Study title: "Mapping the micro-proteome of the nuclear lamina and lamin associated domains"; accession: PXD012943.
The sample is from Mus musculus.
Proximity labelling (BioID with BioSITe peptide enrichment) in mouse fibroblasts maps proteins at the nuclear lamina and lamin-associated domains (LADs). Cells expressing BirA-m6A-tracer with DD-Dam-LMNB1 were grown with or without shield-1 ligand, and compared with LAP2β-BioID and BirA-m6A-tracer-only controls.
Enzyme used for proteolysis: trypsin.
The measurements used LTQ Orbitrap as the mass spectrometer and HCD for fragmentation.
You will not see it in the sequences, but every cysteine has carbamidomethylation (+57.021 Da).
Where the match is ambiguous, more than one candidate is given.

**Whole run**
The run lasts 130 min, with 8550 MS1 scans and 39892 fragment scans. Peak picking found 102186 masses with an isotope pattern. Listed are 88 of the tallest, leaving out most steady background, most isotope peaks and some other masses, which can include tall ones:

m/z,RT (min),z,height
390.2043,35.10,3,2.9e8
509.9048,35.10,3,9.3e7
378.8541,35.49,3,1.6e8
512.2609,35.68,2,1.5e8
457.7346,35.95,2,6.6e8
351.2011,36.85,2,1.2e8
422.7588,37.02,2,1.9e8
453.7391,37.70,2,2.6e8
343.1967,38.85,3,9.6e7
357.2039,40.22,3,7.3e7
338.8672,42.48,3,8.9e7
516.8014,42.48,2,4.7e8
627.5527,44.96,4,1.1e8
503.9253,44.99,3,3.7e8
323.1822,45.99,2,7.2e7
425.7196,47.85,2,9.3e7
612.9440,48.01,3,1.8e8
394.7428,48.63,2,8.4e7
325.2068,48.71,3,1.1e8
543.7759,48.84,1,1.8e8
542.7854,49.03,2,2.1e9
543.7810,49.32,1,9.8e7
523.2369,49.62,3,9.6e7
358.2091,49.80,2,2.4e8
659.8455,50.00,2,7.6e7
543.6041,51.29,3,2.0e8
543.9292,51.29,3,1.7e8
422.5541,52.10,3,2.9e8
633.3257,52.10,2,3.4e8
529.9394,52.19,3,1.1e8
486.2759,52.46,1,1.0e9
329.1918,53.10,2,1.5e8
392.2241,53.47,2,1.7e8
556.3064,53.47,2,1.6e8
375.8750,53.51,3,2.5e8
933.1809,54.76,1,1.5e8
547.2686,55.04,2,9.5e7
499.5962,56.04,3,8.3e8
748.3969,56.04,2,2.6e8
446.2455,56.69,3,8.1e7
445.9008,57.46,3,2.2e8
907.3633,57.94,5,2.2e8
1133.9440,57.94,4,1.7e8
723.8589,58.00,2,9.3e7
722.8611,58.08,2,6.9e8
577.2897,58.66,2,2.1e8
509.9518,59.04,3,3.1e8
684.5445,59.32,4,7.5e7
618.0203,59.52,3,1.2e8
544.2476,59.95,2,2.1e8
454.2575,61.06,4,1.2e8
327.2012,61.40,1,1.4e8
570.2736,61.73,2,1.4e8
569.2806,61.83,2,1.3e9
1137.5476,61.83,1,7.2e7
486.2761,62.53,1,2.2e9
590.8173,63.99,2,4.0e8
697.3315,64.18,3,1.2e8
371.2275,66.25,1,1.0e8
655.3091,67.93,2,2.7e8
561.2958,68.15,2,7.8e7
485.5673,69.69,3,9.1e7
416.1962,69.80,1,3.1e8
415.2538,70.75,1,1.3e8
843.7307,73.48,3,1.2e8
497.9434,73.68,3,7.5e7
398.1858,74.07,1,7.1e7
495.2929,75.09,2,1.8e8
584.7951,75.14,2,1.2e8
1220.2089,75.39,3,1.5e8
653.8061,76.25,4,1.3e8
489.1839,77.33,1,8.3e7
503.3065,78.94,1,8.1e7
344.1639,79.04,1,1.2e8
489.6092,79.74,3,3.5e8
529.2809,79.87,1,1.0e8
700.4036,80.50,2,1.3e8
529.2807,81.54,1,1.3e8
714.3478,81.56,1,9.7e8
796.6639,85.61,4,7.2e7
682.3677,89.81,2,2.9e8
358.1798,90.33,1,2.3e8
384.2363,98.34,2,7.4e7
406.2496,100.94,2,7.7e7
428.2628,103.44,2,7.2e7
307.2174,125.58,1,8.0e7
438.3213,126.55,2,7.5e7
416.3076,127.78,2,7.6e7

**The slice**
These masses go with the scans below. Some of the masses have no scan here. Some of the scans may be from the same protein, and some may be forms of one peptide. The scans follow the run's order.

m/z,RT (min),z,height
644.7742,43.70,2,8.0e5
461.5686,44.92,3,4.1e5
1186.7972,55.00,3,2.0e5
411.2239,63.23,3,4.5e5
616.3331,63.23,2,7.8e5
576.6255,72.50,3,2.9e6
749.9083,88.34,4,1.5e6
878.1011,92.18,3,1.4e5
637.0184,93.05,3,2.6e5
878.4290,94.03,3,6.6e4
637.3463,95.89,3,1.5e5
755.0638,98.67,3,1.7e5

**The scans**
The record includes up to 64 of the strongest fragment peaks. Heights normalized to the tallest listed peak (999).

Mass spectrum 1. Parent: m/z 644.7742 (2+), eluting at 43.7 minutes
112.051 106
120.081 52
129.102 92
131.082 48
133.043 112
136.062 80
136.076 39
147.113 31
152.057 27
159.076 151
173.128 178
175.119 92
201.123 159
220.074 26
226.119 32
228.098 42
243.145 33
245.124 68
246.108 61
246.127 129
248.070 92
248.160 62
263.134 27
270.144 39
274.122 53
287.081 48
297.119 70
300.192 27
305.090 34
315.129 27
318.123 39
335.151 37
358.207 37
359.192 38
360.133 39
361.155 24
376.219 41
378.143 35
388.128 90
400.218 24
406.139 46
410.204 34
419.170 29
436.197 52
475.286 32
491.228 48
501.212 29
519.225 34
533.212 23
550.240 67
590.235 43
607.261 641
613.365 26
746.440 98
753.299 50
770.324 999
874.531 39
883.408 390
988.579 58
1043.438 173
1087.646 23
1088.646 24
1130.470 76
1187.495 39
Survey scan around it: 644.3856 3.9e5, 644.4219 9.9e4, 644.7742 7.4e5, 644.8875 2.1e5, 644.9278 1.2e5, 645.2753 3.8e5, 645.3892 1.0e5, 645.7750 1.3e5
Assignments:
- 131.082: a2
- 133.043: imm C(cam)
- 136.076: imm Y
- 159.076: b2
- 175.119: y1
- 220.074: internal SC-CO
- 228.098: b3-H2O
- 246.108: b3
- 246.127: internal CL-CO
- 248.070: internal SC
- 274.122: internal CL
- 287.081: internal GSC-H2O
- 305.090: internal GSC
- 318.123: y2-NH3
- 335.151: y2
- 361.155: internal SCL
- 378.143: a4
- 388.128: b4-H2O
- 406.139: b4
- 419.170: y3-NH3
- 436.197: y3
- 491.228: a5
- 501.212: b5-H2O
- 519.225: b5
- 533.212: y4-NH3
- 550.240: y4
- 590.235: y5-NH3
- 607.261: y5
- 753.299: y6-NH3
- 770.324: y6
- 883.408: y7
- 1043.438: y8
- 1130.470: y9
- 1187.495: y10
Peptide call: TGSCLYGNTCR (confidence 99%)
Likely also present: SLVNKGTLVQTK (2+), giving y1 147.113, b2 201.123, y2 248.160, b3 300.192, y3 376.219, y4 475.286, y7 746.440, y8 874.531, y9 988.579, y10 1087.646

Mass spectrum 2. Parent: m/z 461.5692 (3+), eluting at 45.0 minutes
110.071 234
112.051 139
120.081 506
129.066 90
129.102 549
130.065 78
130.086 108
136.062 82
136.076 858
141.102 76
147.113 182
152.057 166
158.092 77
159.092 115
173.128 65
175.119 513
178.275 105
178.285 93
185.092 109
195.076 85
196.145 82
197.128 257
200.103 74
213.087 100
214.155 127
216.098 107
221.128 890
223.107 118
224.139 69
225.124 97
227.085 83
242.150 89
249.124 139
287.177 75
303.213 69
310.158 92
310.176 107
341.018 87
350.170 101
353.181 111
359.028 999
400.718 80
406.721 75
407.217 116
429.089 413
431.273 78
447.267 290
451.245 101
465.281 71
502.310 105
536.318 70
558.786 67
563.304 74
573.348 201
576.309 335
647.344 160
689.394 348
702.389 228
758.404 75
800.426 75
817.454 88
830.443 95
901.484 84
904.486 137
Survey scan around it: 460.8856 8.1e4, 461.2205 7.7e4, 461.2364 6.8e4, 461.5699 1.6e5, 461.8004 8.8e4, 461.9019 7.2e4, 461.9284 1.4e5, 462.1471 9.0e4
Assignments:
- 120.081: imm F
- 158.092: y1-NH3
- 175.119: y1
- 221.128: a2
- 224.139: y4++
- 249.124: b2
- 303.213: y2
- 350.170: a3
- 400.718: y7-NH3++
- 447.267: y4
- 558.786: y10-H2O++
- 576.309: y5
- 689.394: y6
- 800.426: y7-NH3
- 817.454: y7
- 904.486: y8
Peptide call: TFETSQLESGKR (confidence 99%)
Likely also present: QLQLAQEAAQKR (3+), giving b2 242.150, y3 431.273, y4 502.310, y5 573.348, y6 702.389, y7 830.443, y8 901.484

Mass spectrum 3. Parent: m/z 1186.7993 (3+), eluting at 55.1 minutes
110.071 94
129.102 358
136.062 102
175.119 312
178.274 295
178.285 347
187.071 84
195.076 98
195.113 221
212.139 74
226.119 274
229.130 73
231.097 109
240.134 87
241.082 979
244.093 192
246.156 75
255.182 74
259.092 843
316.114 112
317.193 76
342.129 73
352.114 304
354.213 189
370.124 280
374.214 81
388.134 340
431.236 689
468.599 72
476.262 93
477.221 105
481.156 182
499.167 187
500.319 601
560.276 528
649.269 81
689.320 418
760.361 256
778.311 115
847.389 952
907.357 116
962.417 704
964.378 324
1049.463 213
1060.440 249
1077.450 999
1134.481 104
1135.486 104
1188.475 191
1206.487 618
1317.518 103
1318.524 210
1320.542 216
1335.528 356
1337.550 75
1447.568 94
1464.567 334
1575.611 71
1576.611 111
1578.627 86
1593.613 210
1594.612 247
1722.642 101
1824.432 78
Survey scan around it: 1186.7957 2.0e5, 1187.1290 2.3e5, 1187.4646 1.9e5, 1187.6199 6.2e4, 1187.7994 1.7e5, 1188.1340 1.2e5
Assignments:
- 110.071: imm H
- 175.119: y1
- 187.071: internal EG
- 195.076: b2-NH3
- 226.119: internal PQ
- 229.130: y2-NH3
- 231.097: internal EE-CO
- 241.082: internal EE-H2O
- 244.093: internal GGE
- 246.156: y2
- 259.092: internal EE
- 316.114: internal EEG
- 317.193: y3
- 370.124: internal EEE-H2O
- 374.214: y4
- 388.134: internal EEE
- 431.236: y5
- 477.221: b4
- 560.276: y6
- 649.269: b6
- 689.320: y7
- 760.361: y8
- 778.311: b7
- 847.389: y9
- 907.357: b8
- 962.417: y10
- 964.378: b9
- 1049.463: a10
- 1060.440: b10-NH3
- 1077.450: b10
- 1134.481: b11
- 1135.486: b11 13C
- 1188.475: y12-H2O
- 1206.487: y12
- 1317.518: y13-H2O
- 1320.542: b13
- 1335.528: y13
- 1464.567: y14
- 1575.611: y15-H2O
- 1576.611: y15-H2O 13C
- 1578.627: b15
- 1593.613: y15
- 1594.612: y15 13C
- 1722.642: y16
Peptide call: NPQHGDEEGLGGEEEEEEEEEEDDSAEEGGAAR (confidence 99%)

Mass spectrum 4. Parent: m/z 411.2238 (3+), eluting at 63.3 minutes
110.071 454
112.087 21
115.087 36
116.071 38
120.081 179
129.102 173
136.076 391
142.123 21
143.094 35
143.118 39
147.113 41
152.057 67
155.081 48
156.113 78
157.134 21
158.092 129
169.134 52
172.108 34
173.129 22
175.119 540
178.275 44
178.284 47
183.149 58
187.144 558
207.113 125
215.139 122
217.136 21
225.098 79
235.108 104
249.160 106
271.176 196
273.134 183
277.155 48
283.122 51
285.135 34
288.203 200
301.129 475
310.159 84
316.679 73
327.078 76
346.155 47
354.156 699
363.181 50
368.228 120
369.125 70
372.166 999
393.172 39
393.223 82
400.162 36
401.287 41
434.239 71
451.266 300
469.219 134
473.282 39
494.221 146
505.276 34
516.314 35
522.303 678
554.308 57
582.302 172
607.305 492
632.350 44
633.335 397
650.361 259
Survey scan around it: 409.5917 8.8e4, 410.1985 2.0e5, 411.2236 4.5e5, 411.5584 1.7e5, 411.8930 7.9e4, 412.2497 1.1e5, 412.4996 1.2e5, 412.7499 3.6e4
Assignments:
- 110.071: imm H
- 112.087: imm R-NH3
- 136.076: imm Y
- 158.092: y1-NH3
- 175.119: y1
- 207.113: internal YA-CO
- 235.108: internal YA
- 249.160: internal YL-CO
- 271.176: y2-NH3
- 273.134: a2
- 277.155: internal YL
- 283.122: b2-H2O
- 288.203: y2
- 301.129: b2
- 354.156: b3-H2O
- 372.166: b3
- 434.239: y3-NH3
- 451.266: y3
- 469.219: b4
- 505.276: y4-NH3
- 522.303: y4
- 554.308: a5
- 582.302: b5
- 633.335: y5-NH3
- 650.361: y5
Peptide call: HYAPLQAYLR (confidence 99%)

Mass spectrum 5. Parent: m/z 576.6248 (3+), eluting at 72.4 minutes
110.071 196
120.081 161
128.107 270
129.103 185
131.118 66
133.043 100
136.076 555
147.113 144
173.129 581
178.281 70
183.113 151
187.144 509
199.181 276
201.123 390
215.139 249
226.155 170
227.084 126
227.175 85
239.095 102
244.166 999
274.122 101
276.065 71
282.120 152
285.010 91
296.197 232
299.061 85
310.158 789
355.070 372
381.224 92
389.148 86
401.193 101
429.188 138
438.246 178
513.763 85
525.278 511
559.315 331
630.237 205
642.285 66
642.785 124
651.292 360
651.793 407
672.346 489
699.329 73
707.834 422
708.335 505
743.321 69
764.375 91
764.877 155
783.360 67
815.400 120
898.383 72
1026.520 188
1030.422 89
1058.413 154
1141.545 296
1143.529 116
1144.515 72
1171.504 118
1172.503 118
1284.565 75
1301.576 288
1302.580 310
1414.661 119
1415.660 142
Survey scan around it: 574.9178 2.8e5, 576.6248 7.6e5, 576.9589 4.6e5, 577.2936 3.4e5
Assignments:
- 110.071: imm H
- 120.081: imm F
- 129.103: y1-H2O
- 133.043: imm C(cam)
- 147.113: y1
- 173.129: a2
- 183.113: b2-H2O
- 187.144: internal TI-CO
- 199.181: internal IL-CO
- 201.123: b2
- 215.139: internal TI
- 226.155: y2-H2O
- 227.175: internal IL
- 244.166: y2
- 274.122: internal LC
- 276.065: internal CD
- 282.120: internal SGH
- 296.197: b3-H2O
- 381.224: y3
- 389.148: internal LCD
- 429.188: internal FSGH
- 438.246: y4
- 513.763: y7++
- 525.278: y5
- 630.237: internal CDK(+226.08)
- 642.285: y9-H2O++
- 642.785: y9-NH3++
- 651.292: y9++
- 651.793: y9++ 13C
- 672.346: y6
- 707.834: y10++
- 708.335: y10++ 13C
- 743.321: internal LCDK(+226.08)
- 764.375: y11++
- 764.877: y11++ 13C
- 1026.520: y7
- 1141.545: y8
- 1301.576: y9
- 1302.580: y9 13C
- 1414.661: y10
- 1415.660: y10 13C
Peptide call: VTILCDK(+226.08)FSGHPK (confidence 90%)

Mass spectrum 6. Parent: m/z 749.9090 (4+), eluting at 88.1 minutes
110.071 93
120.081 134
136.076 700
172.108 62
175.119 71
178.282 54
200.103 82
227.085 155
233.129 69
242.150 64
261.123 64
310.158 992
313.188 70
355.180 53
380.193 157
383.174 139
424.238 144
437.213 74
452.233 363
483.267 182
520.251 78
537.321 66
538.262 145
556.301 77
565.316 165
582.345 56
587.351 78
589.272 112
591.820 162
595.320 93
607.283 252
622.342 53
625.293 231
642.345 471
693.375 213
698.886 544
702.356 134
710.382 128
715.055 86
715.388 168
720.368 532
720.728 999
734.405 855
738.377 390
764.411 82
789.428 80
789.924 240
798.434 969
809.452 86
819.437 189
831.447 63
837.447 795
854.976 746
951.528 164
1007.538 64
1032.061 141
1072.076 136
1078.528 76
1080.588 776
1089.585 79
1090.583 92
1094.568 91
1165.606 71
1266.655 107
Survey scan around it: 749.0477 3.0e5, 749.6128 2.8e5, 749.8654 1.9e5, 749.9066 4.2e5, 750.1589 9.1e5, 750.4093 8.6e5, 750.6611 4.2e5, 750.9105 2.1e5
Assignments:
- 110.071: imm H
- 172.108: internal QA-CO
- 175.119: y1
- 200.103: internal QA
- 242.150: internal LQ
- 313.188: internal LQA
- 380.193: b3
- 424.238: internal PK(+226.08)-CO
- 437.213: b4
- 452.233: internal PK(+226.08)
- 483.267: y4
- 520.251: b5-H2O
- 538.262: b5
- 556.301: y10++
- 565.316: internal PK(+226.08)L
- 591.820: y11++
- 607.283: b6-H2O
- 622.342: y5-NH3
- 625.293: b6
- 642.345: y12++
- 693.375: internal PK(+226.08)LQ
- 698.886: y13++
- 710.382: a7
- 720.368: b7-H2O
- 720.728: y18+++
- 734.405: y14++
- 738.377: b7
- 764.411: internal PK(+226.08)LQA
- 789.428: y15-H2O++
- 789.924: y15-NH3++
- 798.434: y15++
- 809.452: a8
- 819.437: b8-H2O
- 837.447: b8
- 854.976: y16++
- 1007.538: y9-NH3
- 1032.061: y17++
- 1072.076: y18-NH3++
- 1080.588: y18++
- 1094.568: y10-NH3
- 1165.606: y11-NH3
- 1266.655: y12-NH3
Peptide call: ELHGTSIVPK(+226.08)LQAITASSANLRPNPR (confidence 90%)

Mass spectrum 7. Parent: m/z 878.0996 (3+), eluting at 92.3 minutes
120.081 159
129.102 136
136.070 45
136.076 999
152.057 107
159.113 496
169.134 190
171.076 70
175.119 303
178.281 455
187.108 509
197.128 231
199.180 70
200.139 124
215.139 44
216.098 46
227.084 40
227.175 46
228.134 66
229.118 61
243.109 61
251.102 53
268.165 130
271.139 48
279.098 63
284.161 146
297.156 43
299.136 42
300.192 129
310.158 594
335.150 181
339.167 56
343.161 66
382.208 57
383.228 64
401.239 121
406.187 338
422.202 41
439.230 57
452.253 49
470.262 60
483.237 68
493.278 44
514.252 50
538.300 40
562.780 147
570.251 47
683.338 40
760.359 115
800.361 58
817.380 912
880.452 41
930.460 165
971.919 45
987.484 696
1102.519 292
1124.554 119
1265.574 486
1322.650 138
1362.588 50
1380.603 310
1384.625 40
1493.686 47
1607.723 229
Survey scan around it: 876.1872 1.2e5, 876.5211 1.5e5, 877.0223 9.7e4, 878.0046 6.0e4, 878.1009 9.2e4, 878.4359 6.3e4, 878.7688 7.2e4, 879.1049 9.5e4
Assignments:
- 136.076: imm Y
- 159.113: a2
- 169.134: internal PV-CO
- 175.119: y1
- 187.108: b2
- 197.128: internal PV
- 200.139: internal NL-CO
- 215.139: internal LT
- 228.134: internal NL
- 229.118: internal LD
- 243.109: internal ANG
- 251.102: internal DY-CO
- 268.165: internal PVA
- 271.139: internal NGV
- 279.098: internal DY
- 284.161: internal SPV
- 300.192: b3
- 335.150: y2
- 343.161: internal NLD
- 382.208: internal PVAN
- 383.228: b4-H2O
- 401.239: b4
- 406.187: y3
- 439.230: internal PVANG
- 470.262: b5-H2O
- 483.237: internal GK(+226.08)A
- 538.300: internal PVANGV
- 760.359: y4
- 800.361: y5-NH3
- 817.380: y5
- 930.460: y6
- 987.484: y7
- 1102.519: y8
- 1265.574: y9
- 1362.588: y10-H2O
- 1380.603: y10
- 1493.686: y11
- 1607.723: y12
Peptide call: SVLTSPVANGVNLDYDGLGK(+226.08)ACR (confidence 90%)

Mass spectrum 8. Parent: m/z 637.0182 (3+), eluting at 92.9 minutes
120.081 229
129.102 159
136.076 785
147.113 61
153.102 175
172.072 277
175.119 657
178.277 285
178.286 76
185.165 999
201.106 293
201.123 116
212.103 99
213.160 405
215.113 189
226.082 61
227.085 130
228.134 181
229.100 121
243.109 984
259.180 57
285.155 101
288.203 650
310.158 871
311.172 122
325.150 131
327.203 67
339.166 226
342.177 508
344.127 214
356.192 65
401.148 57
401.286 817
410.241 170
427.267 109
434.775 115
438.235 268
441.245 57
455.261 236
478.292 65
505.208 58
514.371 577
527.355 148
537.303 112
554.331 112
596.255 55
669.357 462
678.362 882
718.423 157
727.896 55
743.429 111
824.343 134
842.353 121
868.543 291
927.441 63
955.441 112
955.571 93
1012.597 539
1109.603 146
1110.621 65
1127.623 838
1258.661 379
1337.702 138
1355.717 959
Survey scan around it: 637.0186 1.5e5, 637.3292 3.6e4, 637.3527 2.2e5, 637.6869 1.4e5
Assignments:
- 172.072: internal NG
- 175.119: y1
- 185.165: a2
- 201.106: internal PM-CO
- 213.160: b2
- 228.134: internal LN
- 229.100: internal PM
- 243.109: internal NGA
- 285.155: internal LNG
- 288.203: y2
- 327.203: b3
- 342.177: internal NGAV
- 344.127: internal PMD
- 356.192: internal LNGA
- 401.148: internal PMDG
- 401.286: y3
- 427.267: a5
- 434.775: y5++
- 438.235: b5-NH3
- 455.261: b5
- 478.292: y6++
- 514.371: y4
- 537.303: b6-NH3
- 554.331: b6
- 669.357: y10-H2O++
- 678.362: y10++
- 727.896: y11++
- 842.353: internal PMDGSK(+226.08)
- 868.543: y5
- 955.571: y6
- 1012.597: y7
- 1109.603: y8-H2O
- 1127.623: y8
- 1258.661: y9
- 1337.702: y10-H2O
- 1355.717: y10
Peptide call: VLNGAVPMDGSK(+226.08)ILLR (confidence 90%)

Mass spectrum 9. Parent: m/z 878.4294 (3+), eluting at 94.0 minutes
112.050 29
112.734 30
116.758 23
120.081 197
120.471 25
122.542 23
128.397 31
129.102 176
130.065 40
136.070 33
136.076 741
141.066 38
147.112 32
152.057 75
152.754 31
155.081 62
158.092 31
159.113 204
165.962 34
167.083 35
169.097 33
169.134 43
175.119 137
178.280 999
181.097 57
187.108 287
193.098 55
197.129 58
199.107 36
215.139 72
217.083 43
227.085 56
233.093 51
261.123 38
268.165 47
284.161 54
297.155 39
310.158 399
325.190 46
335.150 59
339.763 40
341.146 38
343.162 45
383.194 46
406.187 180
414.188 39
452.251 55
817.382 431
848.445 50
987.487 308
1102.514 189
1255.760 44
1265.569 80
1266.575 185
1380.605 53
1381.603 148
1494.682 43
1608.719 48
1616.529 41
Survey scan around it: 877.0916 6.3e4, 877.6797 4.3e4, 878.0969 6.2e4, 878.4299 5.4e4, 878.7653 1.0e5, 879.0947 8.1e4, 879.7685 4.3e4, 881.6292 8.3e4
Assignments:
- 136.076: imm Y
- 158.092: y1-NH3
- 159.113: a2
- 169.097: b2-H2O
- 169.134: internal PV-CO
- 175.119: y1
- 187.108: b2
- 197.129: internal PV
- 215.139: internal LT
- 268.165: internal PVA
- 284.161: internal SPV
- 335.150: y2
- 343.162: internal DGLG
- 406.187: y3
- 817.382: y5
- 987.487: y7
- 1102.514: y8
- 1265.569: y9
- 1380.605: y10
- 1608.719: y12
Peptide call: SVLTSPVANGVN(+0.98)LDYDGLGK(+226.08)ACR (confidence 30%); else SVLTSPVAN(+0.98)GVNLDYDGLGK(+226.08)ACR (confidence 10%)

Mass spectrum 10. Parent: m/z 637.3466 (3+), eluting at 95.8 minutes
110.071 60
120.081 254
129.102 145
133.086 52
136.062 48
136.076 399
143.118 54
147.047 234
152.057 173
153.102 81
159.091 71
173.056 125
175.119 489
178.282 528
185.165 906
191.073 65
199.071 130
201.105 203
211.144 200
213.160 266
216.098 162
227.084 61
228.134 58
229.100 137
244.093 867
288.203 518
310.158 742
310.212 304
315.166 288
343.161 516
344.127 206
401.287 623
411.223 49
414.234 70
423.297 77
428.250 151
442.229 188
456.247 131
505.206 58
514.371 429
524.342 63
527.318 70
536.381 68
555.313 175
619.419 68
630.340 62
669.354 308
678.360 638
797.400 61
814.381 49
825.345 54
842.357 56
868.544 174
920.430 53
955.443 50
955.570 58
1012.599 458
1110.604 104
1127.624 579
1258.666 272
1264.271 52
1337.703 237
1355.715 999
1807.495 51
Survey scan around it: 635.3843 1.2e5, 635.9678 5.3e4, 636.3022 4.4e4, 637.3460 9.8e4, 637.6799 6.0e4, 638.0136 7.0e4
Against scan 8, the neutral mass is about 0.99 Da heavier. Shared peaks include that scan's y4, y5, y6, y7, y8, y9, y10 and y10++. Shifted by that mass: that scan's b5 to 456.247, b6 to 555.313.
Assignments:
- 173.056: internal N(+0.98)G
- 175.119: y1
- 185.165: a2
- 201.105: internal PM-CO
- 213.160: b2
- 228.134: internal GAV
- 229.100: internal PM
- 244.093: internal N(+0.98)GA
- 288.203: y2
- 343.161: internal N(+0.98)GAV
- 344.127: internal PMD
- 401.287: y3
- 428.250: a5
- 456.247: b5
- 514.371: y4
- 527.318: a6
- 555.313: b6
- 669.354: y10-H2O++
- 678.360: y10++
- 842.357: internal PMDGSK(+226.08)
- 868.544: y5
- 955.570: y6
- 1012.599: y7
- 1110.604: y8-NH3
- 1127.624: y8
- 1258.666: y9
- 1337.703: y10-H2O
- 1355.715: y10
Peptide call: VLN(+0.98)GAVPMDGSK(+226.08)ILLR (confidence 90%)

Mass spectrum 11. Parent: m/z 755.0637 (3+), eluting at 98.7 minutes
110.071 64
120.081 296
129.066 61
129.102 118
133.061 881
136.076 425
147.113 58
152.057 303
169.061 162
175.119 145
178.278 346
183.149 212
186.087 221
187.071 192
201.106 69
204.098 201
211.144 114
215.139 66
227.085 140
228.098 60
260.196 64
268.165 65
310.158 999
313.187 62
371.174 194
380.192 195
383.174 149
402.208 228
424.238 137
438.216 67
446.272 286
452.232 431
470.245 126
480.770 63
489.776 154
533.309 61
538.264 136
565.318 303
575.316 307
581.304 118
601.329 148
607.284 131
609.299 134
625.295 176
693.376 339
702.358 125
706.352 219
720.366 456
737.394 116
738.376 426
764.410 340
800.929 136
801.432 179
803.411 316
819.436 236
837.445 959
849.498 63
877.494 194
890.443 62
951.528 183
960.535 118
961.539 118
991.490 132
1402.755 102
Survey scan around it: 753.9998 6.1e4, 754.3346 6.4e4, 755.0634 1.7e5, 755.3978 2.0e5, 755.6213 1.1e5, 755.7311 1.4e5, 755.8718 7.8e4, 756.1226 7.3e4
Assignments:
- 110.071: imm H
- 133.061: y1
- 186.087: y2-H2O
- 187.071: y2-NH3
- 204.098: y2
- 215.139: a2
- 313.187: internal LQA
- 380.192: b3
- 538.264: b5
- 565.318: internal PK(+226.08)L
- 607.284: b6-H2O
- 625.295: b6
- 693.376: internal PK(+226.08)LQ
- 720.366: b7-H2O
- 738.376: b7
- 764.410: internal PK(+226.08)LQA
- 800.929: b13++
- 801.432: b13++ 13C
- 819.436: b8-H2O
- 837.445: b8
- 877.494: internal PK(+226.08)LQAI
Peptide call: ELHGTSIVPK(+226.08)LQAITASSAN (confidence 40%)

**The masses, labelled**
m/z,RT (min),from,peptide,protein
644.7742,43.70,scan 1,TGSCLYGNTCR,Zc3h13
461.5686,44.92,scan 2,TFETSQLESGKR,Zc3h13
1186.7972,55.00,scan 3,NPQHGDEEGLGGEEEEEEEEEEDDSAEEGGAAR,Kdm2a
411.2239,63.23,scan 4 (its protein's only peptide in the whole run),HYAPLQAYLR,Ep400 (rests on one peptide)
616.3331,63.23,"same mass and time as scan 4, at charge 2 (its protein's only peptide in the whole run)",HYAPLQAYLR,Ep400 (rests on one peptide)
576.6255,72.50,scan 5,VTILCDK(+226.08)FSGHPK,Pabpn1 (or a close relative)
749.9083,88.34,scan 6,ELHGTSIVPK(+226.08)LQAITASSANLRPNPR,Kdm2a
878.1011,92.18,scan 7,SVLTSPVANGVNLDYDGLGK(+226.08)ACR,Kdm2a
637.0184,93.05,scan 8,VLNGAVPMDGSK(+226.08)ILLR,Znf516
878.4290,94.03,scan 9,SVLTSPVANGVN(+0.98)LDYDGLGK(+226.08)ACR (only a guess),"Kdm2a, if the peptide is right"
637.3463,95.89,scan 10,VLN(+0.98)GAVPMDGSK(+226.08)ILLR,Znf516
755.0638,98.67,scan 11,ELHGTSIVPK(+226.08)LQAITASSAN (only a guess),"Kdm2a, if the peptide is right"

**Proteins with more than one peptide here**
- Scans 1 and 2: 2 peptides of Zinc finger CCCH domain-containing protein 13 (Zc3h13, E9Q784). These scans cover residues 48-58 and 1439-1450 of its 1729 residues.
- Scans 3, 6 and 7: 3 peptides of Lysine-specific demethylase 2A (Kdm2a, P59997). These scans cover residues 390-412, 809-834 and 844-876 of its 1161 residues. Scans 9 and 11 may belong here too.